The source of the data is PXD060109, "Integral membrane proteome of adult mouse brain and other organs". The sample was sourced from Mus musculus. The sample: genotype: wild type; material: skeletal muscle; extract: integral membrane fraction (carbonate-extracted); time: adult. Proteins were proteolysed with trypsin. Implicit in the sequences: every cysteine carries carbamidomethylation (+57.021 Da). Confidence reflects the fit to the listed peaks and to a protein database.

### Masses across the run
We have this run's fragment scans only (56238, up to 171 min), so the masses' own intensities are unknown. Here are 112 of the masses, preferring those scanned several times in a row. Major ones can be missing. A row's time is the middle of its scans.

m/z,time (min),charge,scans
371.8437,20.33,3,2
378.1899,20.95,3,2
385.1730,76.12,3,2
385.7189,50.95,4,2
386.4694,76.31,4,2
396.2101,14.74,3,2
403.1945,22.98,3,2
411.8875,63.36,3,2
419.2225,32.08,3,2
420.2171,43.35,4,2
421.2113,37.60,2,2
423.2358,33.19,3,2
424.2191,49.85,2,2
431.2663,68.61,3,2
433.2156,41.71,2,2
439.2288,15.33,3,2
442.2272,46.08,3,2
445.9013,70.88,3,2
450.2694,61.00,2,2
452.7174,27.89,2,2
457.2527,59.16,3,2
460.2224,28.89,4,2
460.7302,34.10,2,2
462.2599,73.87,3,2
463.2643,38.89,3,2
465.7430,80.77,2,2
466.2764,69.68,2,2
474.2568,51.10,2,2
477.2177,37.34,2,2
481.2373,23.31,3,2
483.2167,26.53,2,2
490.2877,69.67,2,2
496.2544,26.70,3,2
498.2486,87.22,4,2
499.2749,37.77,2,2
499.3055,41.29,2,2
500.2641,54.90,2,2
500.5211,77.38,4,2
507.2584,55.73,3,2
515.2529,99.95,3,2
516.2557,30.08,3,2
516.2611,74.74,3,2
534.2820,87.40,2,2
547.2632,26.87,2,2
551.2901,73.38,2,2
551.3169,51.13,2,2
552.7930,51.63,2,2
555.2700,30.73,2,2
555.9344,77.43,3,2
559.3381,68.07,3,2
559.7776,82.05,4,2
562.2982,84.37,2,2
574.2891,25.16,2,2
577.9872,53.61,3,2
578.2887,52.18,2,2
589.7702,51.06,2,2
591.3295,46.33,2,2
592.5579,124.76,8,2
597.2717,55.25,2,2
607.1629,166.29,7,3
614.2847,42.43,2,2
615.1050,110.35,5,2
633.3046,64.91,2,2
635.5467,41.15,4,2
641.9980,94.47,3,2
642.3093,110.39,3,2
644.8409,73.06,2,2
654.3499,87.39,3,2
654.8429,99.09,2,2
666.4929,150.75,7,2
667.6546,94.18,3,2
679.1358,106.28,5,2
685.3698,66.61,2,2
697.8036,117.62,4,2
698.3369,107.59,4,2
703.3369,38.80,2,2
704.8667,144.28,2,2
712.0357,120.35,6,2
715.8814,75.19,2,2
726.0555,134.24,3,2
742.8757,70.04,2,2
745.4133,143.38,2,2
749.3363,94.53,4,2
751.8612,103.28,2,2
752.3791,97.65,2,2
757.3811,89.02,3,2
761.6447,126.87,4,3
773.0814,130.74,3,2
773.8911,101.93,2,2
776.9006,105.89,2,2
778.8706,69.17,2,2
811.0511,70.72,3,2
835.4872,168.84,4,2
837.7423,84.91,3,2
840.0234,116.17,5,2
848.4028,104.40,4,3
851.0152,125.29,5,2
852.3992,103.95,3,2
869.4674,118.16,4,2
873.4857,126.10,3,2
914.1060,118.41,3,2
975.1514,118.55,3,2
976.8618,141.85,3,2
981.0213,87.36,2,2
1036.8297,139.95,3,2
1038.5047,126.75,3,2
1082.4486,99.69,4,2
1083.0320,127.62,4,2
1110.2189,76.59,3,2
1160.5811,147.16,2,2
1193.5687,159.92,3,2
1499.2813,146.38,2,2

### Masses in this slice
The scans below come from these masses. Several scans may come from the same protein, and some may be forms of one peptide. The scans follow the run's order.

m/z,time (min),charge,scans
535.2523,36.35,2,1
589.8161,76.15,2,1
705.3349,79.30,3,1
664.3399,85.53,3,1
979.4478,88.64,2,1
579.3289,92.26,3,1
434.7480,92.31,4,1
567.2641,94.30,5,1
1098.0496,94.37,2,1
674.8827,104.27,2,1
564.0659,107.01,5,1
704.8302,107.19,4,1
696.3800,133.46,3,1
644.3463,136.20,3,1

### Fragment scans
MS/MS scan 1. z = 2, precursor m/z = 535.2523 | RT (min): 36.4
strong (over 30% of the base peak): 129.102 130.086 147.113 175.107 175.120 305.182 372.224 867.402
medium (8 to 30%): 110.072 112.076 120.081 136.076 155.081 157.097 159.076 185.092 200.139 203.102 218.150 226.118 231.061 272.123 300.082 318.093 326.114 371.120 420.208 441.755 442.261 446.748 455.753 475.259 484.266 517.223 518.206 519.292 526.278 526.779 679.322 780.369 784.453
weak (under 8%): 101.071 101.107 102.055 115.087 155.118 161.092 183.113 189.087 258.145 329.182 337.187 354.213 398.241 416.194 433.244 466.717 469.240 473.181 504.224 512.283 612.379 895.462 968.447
Match: TTSTCFPQK
P(correct): 0.99
Next best: nothing close
From: Protein phosphatase 1 regulatory subunit 3A (Ppp1r3a, Q99MR9)
Ions assigned: 147.113 is y1 | 372.224 is y3 | 519.292 is y4 | 679.322 is y5 | 780.369 is y6 | 867.402 is y7 | 968.447 is y8 | 203.102 is b2 | 129.102 is y1-H2O | 130.086 is y1-NH3 | 258.145 is y2-NH3 | 354.213 is y3-H2O | 185.092 is b2-H2O | 272.123 is b3-H2O | 175.107 is a2 | 101.071 is immonium Q | 101.107 is immonium K | 120.081 is immonium F

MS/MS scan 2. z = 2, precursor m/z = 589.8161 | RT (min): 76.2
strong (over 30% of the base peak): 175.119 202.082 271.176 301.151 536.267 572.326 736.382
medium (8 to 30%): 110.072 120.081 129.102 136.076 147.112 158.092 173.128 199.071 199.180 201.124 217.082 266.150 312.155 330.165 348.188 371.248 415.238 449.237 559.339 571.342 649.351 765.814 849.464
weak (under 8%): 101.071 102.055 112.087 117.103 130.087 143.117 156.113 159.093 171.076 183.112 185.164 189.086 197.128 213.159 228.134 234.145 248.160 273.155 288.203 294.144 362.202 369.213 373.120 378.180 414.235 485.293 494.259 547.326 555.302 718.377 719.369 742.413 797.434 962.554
Match: ESLLSISTNSK
P(correct): 0.99
Next best: nothing close
From: Protein phosphatase 1 regulatory subunit 3A (Ppp1r3a, Q99MR9)
Ions assigned: 147.112 is y1 | 234.145 is y2 | 348.188 is y3 | 449.237 is y4 | 536.267 is y5 | 649.351 is y6 | 736.382 is y7 | 849.464 is y8 | 962.554 is y9 | 217.082 is b2 | 330.165 is b3 | 129.102 is y1-H2O | 130.087 is y1-NH3 | 718.377 is y7-H2O | 199.071 is b2-H2O | 312.155 is b3-H2O | 102.055 is a1 | 189.086 is a2

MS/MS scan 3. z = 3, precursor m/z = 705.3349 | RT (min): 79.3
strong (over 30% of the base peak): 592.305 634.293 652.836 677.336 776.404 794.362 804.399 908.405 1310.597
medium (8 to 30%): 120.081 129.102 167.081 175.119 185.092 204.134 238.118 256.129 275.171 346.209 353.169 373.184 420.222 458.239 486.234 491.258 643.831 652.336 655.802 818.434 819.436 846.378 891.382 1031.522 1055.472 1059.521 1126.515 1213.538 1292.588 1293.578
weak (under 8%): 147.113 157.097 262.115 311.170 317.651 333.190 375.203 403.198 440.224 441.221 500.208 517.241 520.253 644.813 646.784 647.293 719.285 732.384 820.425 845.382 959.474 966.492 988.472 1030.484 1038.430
Match: RTDFNAVPSAFNSDTASASR
P(correct): 0.99
Next best: nothing close
From: Protein phosphatase 1 regulatory subunit 3A (Ppp1r3a, Q99MR9)
Ions assigned: 175.119 is y1 | 333.190 is y3 | 420.222 is y4 | 491.258 is y5 | 592.305 is y6 | 794.362 is y8 | 908.405 is y9 | 1055.472 is y10 | 1126.515 is y11 | 1213.538 is y12 | 1310.597 is y13 | 655.802 is y13^2 | 373.184 is b3 | 520.253 is b4 | 634.293 is b5 | 317.651 is b5^2 | 353.169 is b6^2 | 804.399 is b7 | 988.472 is b9 | 1059.521 is b10 | 403.198 is y4-NH3 | 891.382 is y9-NH3 | 1292.588 is y13-H2O | 1293.578 is y13-NH3 | 647.293 is y13-NH3^2 | 486.234 is b9-NH3^2 | 776.404 is a7 | 1031.522 is a10 | 157.097 is internal PS-CO | 167.081 is internal PS-H2O | 185.092 is internal PS | 238.118 is internal PSA-H2O | 256.129 is internal PSA | 517.241 is internal PSAFN | 120.081 is immonium F

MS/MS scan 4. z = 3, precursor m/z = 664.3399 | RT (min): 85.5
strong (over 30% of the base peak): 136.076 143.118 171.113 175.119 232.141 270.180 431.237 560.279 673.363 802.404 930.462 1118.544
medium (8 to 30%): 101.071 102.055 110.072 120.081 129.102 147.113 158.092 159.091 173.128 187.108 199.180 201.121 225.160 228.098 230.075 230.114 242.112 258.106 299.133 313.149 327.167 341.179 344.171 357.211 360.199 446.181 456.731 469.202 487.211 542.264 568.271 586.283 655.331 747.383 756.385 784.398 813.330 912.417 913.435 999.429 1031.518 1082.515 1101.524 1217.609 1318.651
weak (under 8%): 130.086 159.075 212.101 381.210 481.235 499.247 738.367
Match: GLVSSASATVSTQELEAQGR
P(correct): 0.99
Next best: nothing close
From: Protein phosphatase 1 regulatory subunit 3A (Ppp1r3a, Q99MR9)
Ions assigned: 175.119 is y1 | 232.141 is y2 | 360.199 is y3 | 431.237 is y4 | 560.279 is y5 | 802.404 is y7 | 930.462 is y8 | 1031.518 is y9 | 1118.544 is y10 | 1217.609 is y11 | 171.113 is b2 | 270.180 is b3 | 357.211 is b4 | 1318.651 is b14 | 158.092 is y1-NH3 | 542.264 is y5-H2O | 784.398 is y7-H2O | 913.435 is y8-NH3 | 456.731 is y8-H2O^2 | 1101.524 is y10-NH3 | 756.385 is b9-H2O | 143.118 is a2 | 159.075 is internal SA | 173.128 is internal TV-CO | 187.108 is internal VS | 201.121 is internal TV | 212.101 is internal TQ-H2O | 230.114 is internal TQ | 101.071 is immonium Q | 102.055 is immonium E

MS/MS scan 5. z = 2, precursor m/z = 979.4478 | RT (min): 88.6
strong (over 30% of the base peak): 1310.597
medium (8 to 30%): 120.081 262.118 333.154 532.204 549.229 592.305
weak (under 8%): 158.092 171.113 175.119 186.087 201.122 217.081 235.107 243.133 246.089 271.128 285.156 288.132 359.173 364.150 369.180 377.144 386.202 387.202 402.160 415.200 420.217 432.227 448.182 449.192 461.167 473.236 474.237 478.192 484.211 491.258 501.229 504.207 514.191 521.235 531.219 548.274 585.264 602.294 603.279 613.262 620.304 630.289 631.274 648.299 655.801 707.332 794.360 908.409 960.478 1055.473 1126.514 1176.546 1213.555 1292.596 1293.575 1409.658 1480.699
Compared with scan 3, this peptide measures about 156.10 Da lighter. The peaks in common include that scan's y6, y8, y9, y10, y11, y12, y13 and y13^2. Shifted by that mass: that scan's b3 to 217.081 (b2 here), b4 to 364.150 (b3 here), b5 to 478.192 (b4 here), b7 to 648.299 (b6 here).
Match: TDFNAVPSAFNSDTASASR
P(correct): 0.99
Next best: nothing close
From: Protein phosphatase 1 regulatory subunit 3A (Ppp1r3a, Q99MR9)
Ions assigned: 175.119 is y1 | 420.217 is y4 | 491.258 is y5 | 592.305 is y6 | 707.332 is y7 | 794.360 is y8 | 908.409 is y9 | 1055.473 is y10 | 1126.514 is y11 | 1213.555 is y12 | 1310.597 is y13 | 655.801 is y13^2 | 1409.658 is y14 | 1480.699 is y15 | 217.081 is b2 | 364.150 is b3 | 478.192 is b4 | 549.229 is b5 | 648.299 is b6 | 158.092 is y1-NH3 | 474.237 is y5-NH3 | 1292.596 is y13-H2O | 1293.575 is y13-NH3 | 461.167 is b4-NH3 | 531.219 is b5-H2O | 532.204 is b5-NH3 | 630.289 is b6-H2O | 631.274 is b6-NH3 | 521.235 is a5 | 620.304 is a6 | 171.113 is internal AV | 186.087 is internal NA | 262.118 is internal FN | 285.156 is internal NAV | 333.154 is internal FNA | 377.144 is internal DFN | 448.182 is internal DFNA | 120.081 is immonium F

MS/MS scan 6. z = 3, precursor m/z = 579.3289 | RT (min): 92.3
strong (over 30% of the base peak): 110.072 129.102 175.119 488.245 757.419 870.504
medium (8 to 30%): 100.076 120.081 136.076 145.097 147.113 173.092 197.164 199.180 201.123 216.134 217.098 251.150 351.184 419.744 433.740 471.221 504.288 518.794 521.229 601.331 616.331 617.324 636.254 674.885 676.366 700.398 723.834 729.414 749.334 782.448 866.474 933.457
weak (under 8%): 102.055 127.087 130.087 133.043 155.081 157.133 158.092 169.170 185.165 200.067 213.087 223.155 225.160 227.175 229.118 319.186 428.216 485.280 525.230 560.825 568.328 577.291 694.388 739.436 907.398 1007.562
Match: ATSKLDLHLGVLPTDR
P(correct): 0.99
Next best: nothing close
From: Protein phosphatase 1 regulatory subunit 3A (Ppp1r3a, Q99MR9)
Ions assigned: 175.119 is y1 | 488.245 is y4 | 601.331 is y5 | 700.398 is y6 | 757.419 is y7 | 870.504 is y8 | 1007.562 is y9 | 504.288 is y9^2 | 560.825 is y10^2 | 674.885 is y12^2 | 782.448 is y14^2 | 173.092 is b2 | 616.331 is b6 | 729.414 is b7 | 866.474 is b8 | 433.740 is b8^2 | 518.794 is b10^2 | 568.328 is b11^2 | 158.092 is y1-NH3 | 471.221 is y4-NH3 | 155.081 is b2-H2O | 145.097 is a2 | 201.123 is internal LD-CO | 216.134 is internal SK | 223.155 is internal LH-CO | 229.118 is internal LD | 251.150 is internal LH | 110.072 is immonium H

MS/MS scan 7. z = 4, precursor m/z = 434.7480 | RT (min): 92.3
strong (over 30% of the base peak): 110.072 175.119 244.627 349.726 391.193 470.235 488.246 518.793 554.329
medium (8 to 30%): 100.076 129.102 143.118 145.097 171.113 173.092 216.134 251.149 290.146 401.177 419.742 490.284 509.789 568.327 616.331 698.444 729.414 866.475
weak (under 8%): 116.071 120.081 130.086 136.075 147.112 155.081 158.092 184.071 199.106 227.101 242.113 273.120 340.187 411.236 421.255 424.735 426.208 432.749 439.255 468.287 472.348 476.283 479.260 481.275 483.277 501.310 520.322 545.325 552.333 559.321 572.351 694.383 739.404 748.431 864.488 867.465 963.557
The same neutral mass as scan 6, in a different charge state and at about the same time. Shared peaks include scan 6's b2, b6, b7, b8, b10^2, b11^2, y1 and y4.
Match: ATSKLDLHLGVLPTDR
P(correct): 0.99
Next best: nothing close
From: Protein phosphatase 1 regulatory subunit 3A (Ppp1r3a, Q99MR9)
Ions assigned: 175.119 is y1 | 290.146 is y2 | 391.193 is y3 | 488.246 is y4 | 244.627 is y4^2 | 173.092 is b2 | 616.331 is b6 | 729.414 is b7 | 866.475 is b8 | 490.284 is b9^2 | 518.793 is b10^2 | 568.327 is b11^2 | 158.092 is y1-NH3 | 273.120 is y2-NH3 | 470.235 is y4-H2O | 739.404 is y7-H2O | 155.081 is b2-H2O | 242.113 is b3-H2O | 424.735 is b8-H2O^2 | 481.275 is b9-H2O^2 | 509.789 is b10-H2O^2 | 559.321 is b11-H2O^2 | 145.097 is a2 | 143.118 is internal LG-CO | 171.113 is internal LG | 199.106 is internal PT | 216.134 is internal SK | 251.149 is internal LH | 421.255 is internal LHLG | 479.260 is internal LDLH | 110.072 is immonium H

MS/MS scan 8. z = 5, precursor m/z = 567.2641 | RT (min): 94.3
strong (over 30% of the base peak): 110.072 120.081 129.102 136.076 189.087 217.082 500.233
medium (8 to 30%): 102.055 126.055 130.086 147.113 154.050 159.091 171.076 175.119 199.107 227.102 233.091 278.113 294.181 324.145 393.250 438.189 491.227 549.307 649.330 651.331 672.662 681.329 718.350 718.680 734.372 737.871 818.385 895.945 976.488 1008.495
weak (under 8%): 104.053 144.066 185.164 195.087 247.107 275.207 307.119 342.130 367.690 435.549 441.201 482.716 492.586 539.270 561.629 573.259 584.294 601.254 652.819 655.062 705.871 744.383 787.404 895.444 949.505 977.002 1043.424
Match: SEYNWHPESEVLGHAM(ox)SKPEDVFK
P(correct): 0.99
Next best: nothing close
From: Protein phosphatase 1 regulatory subunit 3A (Ppp1r3a, Q99MR9)
Ions assigned: 147.113 is y1 | 294.181 is y2 | 393.250 is y3 | 734.372 is y6 | 367.690 is y6^2 | 949.505 is y8 | 584.294 is y10^2 | 652.819 is y11^2 | 435.549 is y11^3 | 681.329 is y12^2 | 737.871 is y13^2 | 787.404 is y14^2 | 895.444 is y16^2 | 1008.495 is y18^2 | 672.662 is y18^3 | 718.350 is y19^3 | 818.385 is y21^3 | 217.082 is b2 | 1043.424 is b8 | 129.102 is y1-H2O | 130.086 is y1-NH3 | 649.330 is y12-CH4SO^2 | 705.871 is y13-CH4SO^2 | 976.488 is y18-CH4SO^2 | 189.087 is a2 | 195.087 is internal GH | 199.107 is internal PE-CO | 227.102 is internal PE | 278.113 is internal YN | 324.145 is internal WH | 342.130 is internal PED | 438.189 is internal NWH | 441.201 is internal PEDV | 601.254 is internal YNWH | 102.055 is immonium E | 104.053 is immonium M | 110.072 is immonium H | 120.081 is immonium F | 136.076 is immonium Y | 159.091 is immonium W | 718.680 is y19^3 iso1 | 895.945 is y16^2 iso1

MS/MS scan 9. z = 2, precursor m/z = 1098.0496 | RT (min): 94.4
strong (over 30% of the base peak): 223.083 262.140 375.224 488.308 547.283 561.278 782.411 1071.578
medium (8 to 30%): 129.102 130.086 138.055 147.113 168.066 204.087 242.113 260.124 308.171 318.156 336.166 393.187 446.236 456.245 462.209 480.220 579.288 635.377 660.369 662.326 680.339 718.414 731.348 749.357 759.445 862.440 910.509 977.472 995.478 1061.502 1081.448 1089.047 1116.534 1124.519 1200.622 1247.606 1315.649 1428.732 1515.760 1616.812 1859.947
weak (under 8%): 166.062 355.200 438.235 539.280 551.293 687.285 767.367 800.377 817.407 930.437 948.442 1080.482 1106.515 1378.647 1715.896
Match: (fo)-HGIGSVTSIDEPSQVITGNQK
P(correct): 0.85
Next best: nothing close
From: Protein phosphatase 1 regulatory subunit 3A (Ppp1r3a, Q99MR9)
Ions assigned: 147.113 is y1 | 446.236 is y4 | 547.283 is y5 | 660.369 is y6 | 1071.578 is y10 | 1200.622 is y11 | 1315.649 is y12 | 1428.732 is y13 | 1515.760 is y14 | 1616.812 is y15 | 1859.947 is y18 | 166.062 is b1 | 223.083 is b2 | 336.166 is b3 | 393.187 is b4 | 480.220 is b5 | 579.288 is b6 | 680.339 is b7 | 767.367 is b8 | 995.478 is b10 | 1124.519 is b11 | 129.102 is y1-H2O | 130.086 is y1-NH3 | 318.156 is b3-H2O | 462.209 is b5-H2O | 561.278 is b6-H2O | 662.326 is b7-H2O | 749.357 is b8-H2O | 862.440 is b9-H2O | 977.472 is b10-H2O | 1106.515 is b11-H2O | 308.171 is a3 | 551.293 is a6 | 1089.047 is precursor-H2O^2

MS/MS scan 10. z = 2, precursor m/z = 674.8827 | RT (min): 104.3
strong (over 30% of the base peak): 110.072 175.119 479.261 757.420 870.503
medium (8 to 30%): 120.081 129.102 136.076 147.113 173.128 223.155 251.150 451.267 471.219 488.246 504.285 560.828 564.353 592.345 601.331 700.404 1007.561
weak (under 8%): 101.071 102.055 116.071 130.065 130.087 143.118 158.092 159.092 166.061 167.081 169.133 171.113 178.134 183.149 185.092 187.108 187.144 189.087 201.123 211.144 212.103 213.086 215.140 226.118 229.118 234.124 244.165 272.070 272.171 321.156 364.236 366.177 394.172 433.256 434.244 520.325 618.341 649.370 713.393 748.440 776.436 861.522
Against scan 7, this peptide measures about 387.21 Da lighter. Recurring here: scan 7's y1 and y4. Moved by the same mass: scan 7's b6 to 229.118 (b2 here), b8 to 479.261 (b4 here).
Match: LDLHLGVLPTDR
P(correct): 0.99
Next best: nothing close
From: Protein phosphatase 1 regulatory subunit 3A (Ppp1r3a, Q99MR9)
Ions assigned: 175.119 is y1 | 488.246 is y4 | 601.331 is y5 | 700.404 is y6 | 757.420 is y7 | 870.503 is y8 | 1007.561 is y9 | 504.285 is y9^2 | 560.828 is y10^2 | 618.341 is y11^2 | 229.118 is b2 | 479.261 is b4 | 592.345 is b5 | 649.370 is b6 | 748.440 is b7 | 861.522 is b8 | 158.092 is y1-NH3 | 471.219 is y4-NH3 | 201.123 is a2 | 451.267 is a4 | 564.353 is a5 | 143.118 is internal LG-CO | 171.113 is internal LG | 183.149 is internal LP-CO | 211.144 is internal LP | 223.155 is internal LH-CO | 251.150 is internal LH | 364.236 is internal LHL | 366.177 is internal DLH | 110.072 is immonium H

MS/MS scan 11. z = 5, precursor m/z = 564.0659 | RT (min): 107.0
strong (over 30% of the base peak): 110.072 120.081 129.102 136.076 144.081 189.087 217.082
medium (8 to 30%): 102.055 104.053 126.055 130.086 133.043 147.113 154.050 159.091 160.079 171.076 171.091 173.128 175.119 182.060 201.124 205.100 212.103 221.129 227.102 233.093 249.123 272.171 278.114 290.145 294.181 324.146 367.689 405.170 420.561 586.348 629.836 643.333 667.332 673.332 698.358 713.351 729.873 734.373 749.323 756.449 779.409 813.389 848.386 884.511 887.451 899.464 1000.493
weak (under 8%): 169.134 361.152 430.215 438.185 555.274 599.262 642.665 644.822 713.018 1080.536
Against scan 8, this peptide measures about 15.99 Da lighter. Recurring here: scan 8's b2, y1, y2, y6 and y6^2. Shifted by that mass, divided by the ion's charge: scan 8's y11^2 to 644.822, y11^3 to 430.215, y12^2 to 673.332, y13^2 to 729.873, y14^2 to 779.409.
Match: SEYNWHPESEVLGHAMSKPEDVFK
P(correct): 0.99
Next best: nothing close
From: Protein phosphatase 1 regulatory subunit 3A (Ppp1r3a, Q99MR9)
Ions assigned: 147.113 is y1 | 294.181 is y2 | 734.373 is y6 | 367.689 is y6^2 | 1080.536 is y9 | 644.822 is y11^2 | 430.215 is y11^3 | 673.332 is y12^2 | 729.873 is y13^2 | 779.409 is y14^2 | 887.451 is y16^2 | 1000.493 is y18^2 | 667.332 is y18^3 | 713.018 is y19^3 | 217.082 is b2 | 129.102 is y1-H2O | 130.086 is y1-NH3 | 189.087 is a2 | 227.102 is internal PE | 278.114 is internal YN | 324.146 is internal WH | 102.055 is immonium E | 104.053 is immonium M | 110.072 is immonium H | 120.081 is immonium F | 136.076 is immonium Y | 159.091 is immonium W | 713.351 is y19^3 iso1

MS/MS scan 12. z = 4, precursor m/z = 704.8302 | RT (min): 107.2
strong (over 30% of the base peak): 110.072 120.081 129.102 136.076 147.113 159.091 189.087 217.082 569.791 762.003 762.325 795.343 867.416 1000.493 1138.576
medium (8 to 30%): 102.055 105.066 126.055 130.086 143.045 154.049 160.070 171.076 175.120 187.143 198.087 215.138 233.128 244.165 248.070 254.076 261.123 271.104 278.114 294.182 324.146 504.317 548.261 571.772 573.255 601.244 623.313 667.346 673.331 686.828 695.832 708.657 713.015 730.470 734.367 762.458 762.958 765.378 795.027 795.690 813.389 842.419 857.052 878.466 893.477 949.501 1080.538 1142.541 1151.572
Same neutral mass as scan 11, at another charge and at about the same time. Recurring here: that scan's b2, y1, y2, y6, y9, y12^2, y18^2 and y19^3.
Match: SEYNWHPESEVLGHAMSKPEDVFK
P(correct): 0.90
Next best: nothing close
From: Protein phosphatase 1 regulatory subunit 3A (Ppp1r3a, Q99MR9)
Ions assigned: 147.113 is y1 | 294.182 is y2 | 734.367 is y6 | 949.501 is y8 | 1080.538 is y9 | 1151.572 is y10 | 673.331 is y12^2 | 1000.493 is y18^2 | 713.015 is y19^3 | 867.416 is y22^3 | 217.082 is b2 | 129.102 is y1-H2O | 130.086 is y1-NH3 | 189.087 is a2 | 278.114 is internal YN | 324.146 is internal WH | 102.055 is immonium E | 110.072 is immonium H | 120.081 is immonium F | 136.076 is immonium Y | 159.091 is immonium W

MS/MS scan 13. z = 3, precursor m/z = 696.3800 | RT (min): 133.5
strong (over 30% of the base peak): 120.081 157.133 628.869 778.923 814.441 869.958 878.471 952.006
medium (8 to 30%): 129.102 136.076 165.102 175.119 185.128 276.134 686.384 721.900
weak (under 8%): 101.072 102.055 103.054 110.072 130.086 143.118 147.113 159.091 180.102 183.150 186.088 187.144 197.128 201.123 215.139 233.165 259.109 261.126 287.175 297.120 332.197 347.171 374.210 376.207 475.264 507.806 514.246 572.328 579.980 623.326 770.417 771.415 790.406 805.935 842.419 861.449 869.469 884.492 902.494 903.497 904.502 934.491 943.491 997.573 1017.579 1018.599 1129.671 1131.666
Match: AIFQANADLELLQELSRR
P(correct): 0.99
Next best: nothing close
From: Protein phosphatase 1 regulatory subunit 3A (Ppp1r3a, Q99MR9)
Ions assigned: 175.119 is y1 | 507.806 is y8^2 | 572.328 is y9^2 | 628.869 is y10^2 | 686.384 is y11^2 | 721.900 is y12^2 | 778.923 is y13^2 | 814.441 is y14^2 | 878.471 is y15^2 | 952.006 is y16^2 | 185.128 is b2 | 332.197 is b3 | 771.415 is y6-NH3 | 884.492 is y7-NH3 | 997.573 is y8-NH3 | 805.935 is y14-NH3^2 | 869.469 is y15-H2O^2 | 869.958 is y15-NH3^2 | 943.491 is y16-NH3^2 | 157.133 is a2 | 186.088 is internal AN | 201.123 is internal LS | 276.134 is internal FQ | 347.171 is internal FQA | 101.072 is immonium Q | 102.055 is immonium E | 120.081 is immonium F

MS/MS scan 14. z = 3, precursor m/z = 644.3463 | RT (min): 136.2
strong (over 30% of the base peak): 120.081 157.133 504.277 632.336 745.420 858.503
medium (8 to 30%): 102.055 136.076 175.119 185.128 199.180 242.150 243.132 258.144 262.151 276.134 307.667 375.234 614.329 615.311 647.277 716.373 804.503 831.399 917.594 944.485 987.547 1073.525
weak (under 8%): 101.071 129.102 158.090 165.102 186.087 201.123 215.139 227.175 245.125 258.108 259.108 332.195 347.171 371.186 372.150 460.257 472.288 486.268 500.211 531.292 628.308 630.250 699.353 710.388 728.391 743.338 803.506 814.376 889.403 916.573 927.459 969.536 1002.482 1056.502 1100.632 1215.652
Against scan 13, this peptide measures about 156.10 Da lighter. Recurring here: scan 13's b2, b3 and y1.
Match: AIFQANADLELLQELSR
P(correct): 0.99
Next best: nothing close
From: Protein phosphatase 1 regulatory subunit 3A (Ppp1r3a, Q99MR9)
Ions assigned: 175.119 is y1 | 262.151 is y2 | 375.234 is y3 | 504.277 is y4 | 632.336 is y5 | 745.420 is y6 | 858.503 is y7 | 987.547 is y8 | 1100.632 is y9 | 1215.652 is y10 | 185.128 is b2 | 332.195 is b3 | 460.257 is b4 | 531.292 is b5 | 716.373 is b7 | 831.399 is b8 | 944.485 is b9 | 1073.525 is b10 | 158.090 is y1-NH3 | 245.125 is y2-NH3 | 486.268 is y4-H2O | 614.329 is y5-H2O | 615.311 is y5-NH3 | 307.667 is y5-H2O^2 | 728.391 is y6-NH3 | 969.536 is y8-H2O | 628.308 is b6-NH3 | 814.376 is b8-NH3 | 927.459 is b9-NH3 | 1056.502 is b10-NH3 | 157.133 is a2 | 186.087 is internal AN | 199.180 is internal LL-CO | 201.123 is internal LS | 215.139 is internal LE-CO | 227.175 is internal LL | 242.150 is internal LQ | 243.132 is internal LE | 258.108 is internal QE | 276.134 is internal FQ | 347.171 is internal FQA | 372.150 is internal ANAD | 101.071 is immonium Q | 102.055 is immonium E | 120.081 is immonium F

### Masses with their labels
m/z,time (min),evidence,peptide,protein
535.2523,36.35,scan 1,TTSTCFPQK,Ppp1r3a
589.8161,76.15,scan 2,ESLLSISTNSK,Ppp1r3a
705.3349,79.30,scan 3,RTDFNAVPSAFNSDTASASR,Ppp1r3a
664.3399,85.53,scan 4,GLVSSASATVSTQELEAQGR,Ppp1r3a
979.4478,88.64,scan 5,TDFNAVPSAFNSDTASASR,Ppp1r3a
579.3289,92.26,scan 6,ATSKLDLHLGVLPTDR,Ppp1r3a
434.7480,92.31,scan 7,ATSKLDLHLGVLPTDR,Ppp1r3a
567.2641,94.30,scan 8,SEYNWHPESEVLGHAM(ox)SKPEDVFK,Ppp1r3a
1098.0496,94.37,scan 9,(fo)-HGIGSVTSIDEPSQVITGNQK,Ppp1r3a
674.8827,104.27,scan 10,LDLHLGVLPTDR,Ppp1r3a
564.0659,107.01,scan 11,SEYNWHPESEVLGHAMSKPEDVFK,Ppp1r3a
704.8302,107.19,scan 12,SEYNWHPESEVLGHAMSKPEDVFK,Ppp1r3a
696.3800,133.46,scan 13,AIFQANADLELLQELSRR,Ppp1r3a
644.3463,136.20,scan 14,AIFQANADLELLQELSR,Ppp1r3a

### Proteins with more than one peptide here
- Scans 1, 2, 3, 4, 5, 6, 7, 8, 9, 10, 11, 12, 13 and 14: 11 peptides of Protein phosphatase 1 regulatory subunit 3A (Ppp1r3a, Q99MR9). These scans cover residues 799-807, 814-887, 922-945 and 1012-1042 of its 1089 residues.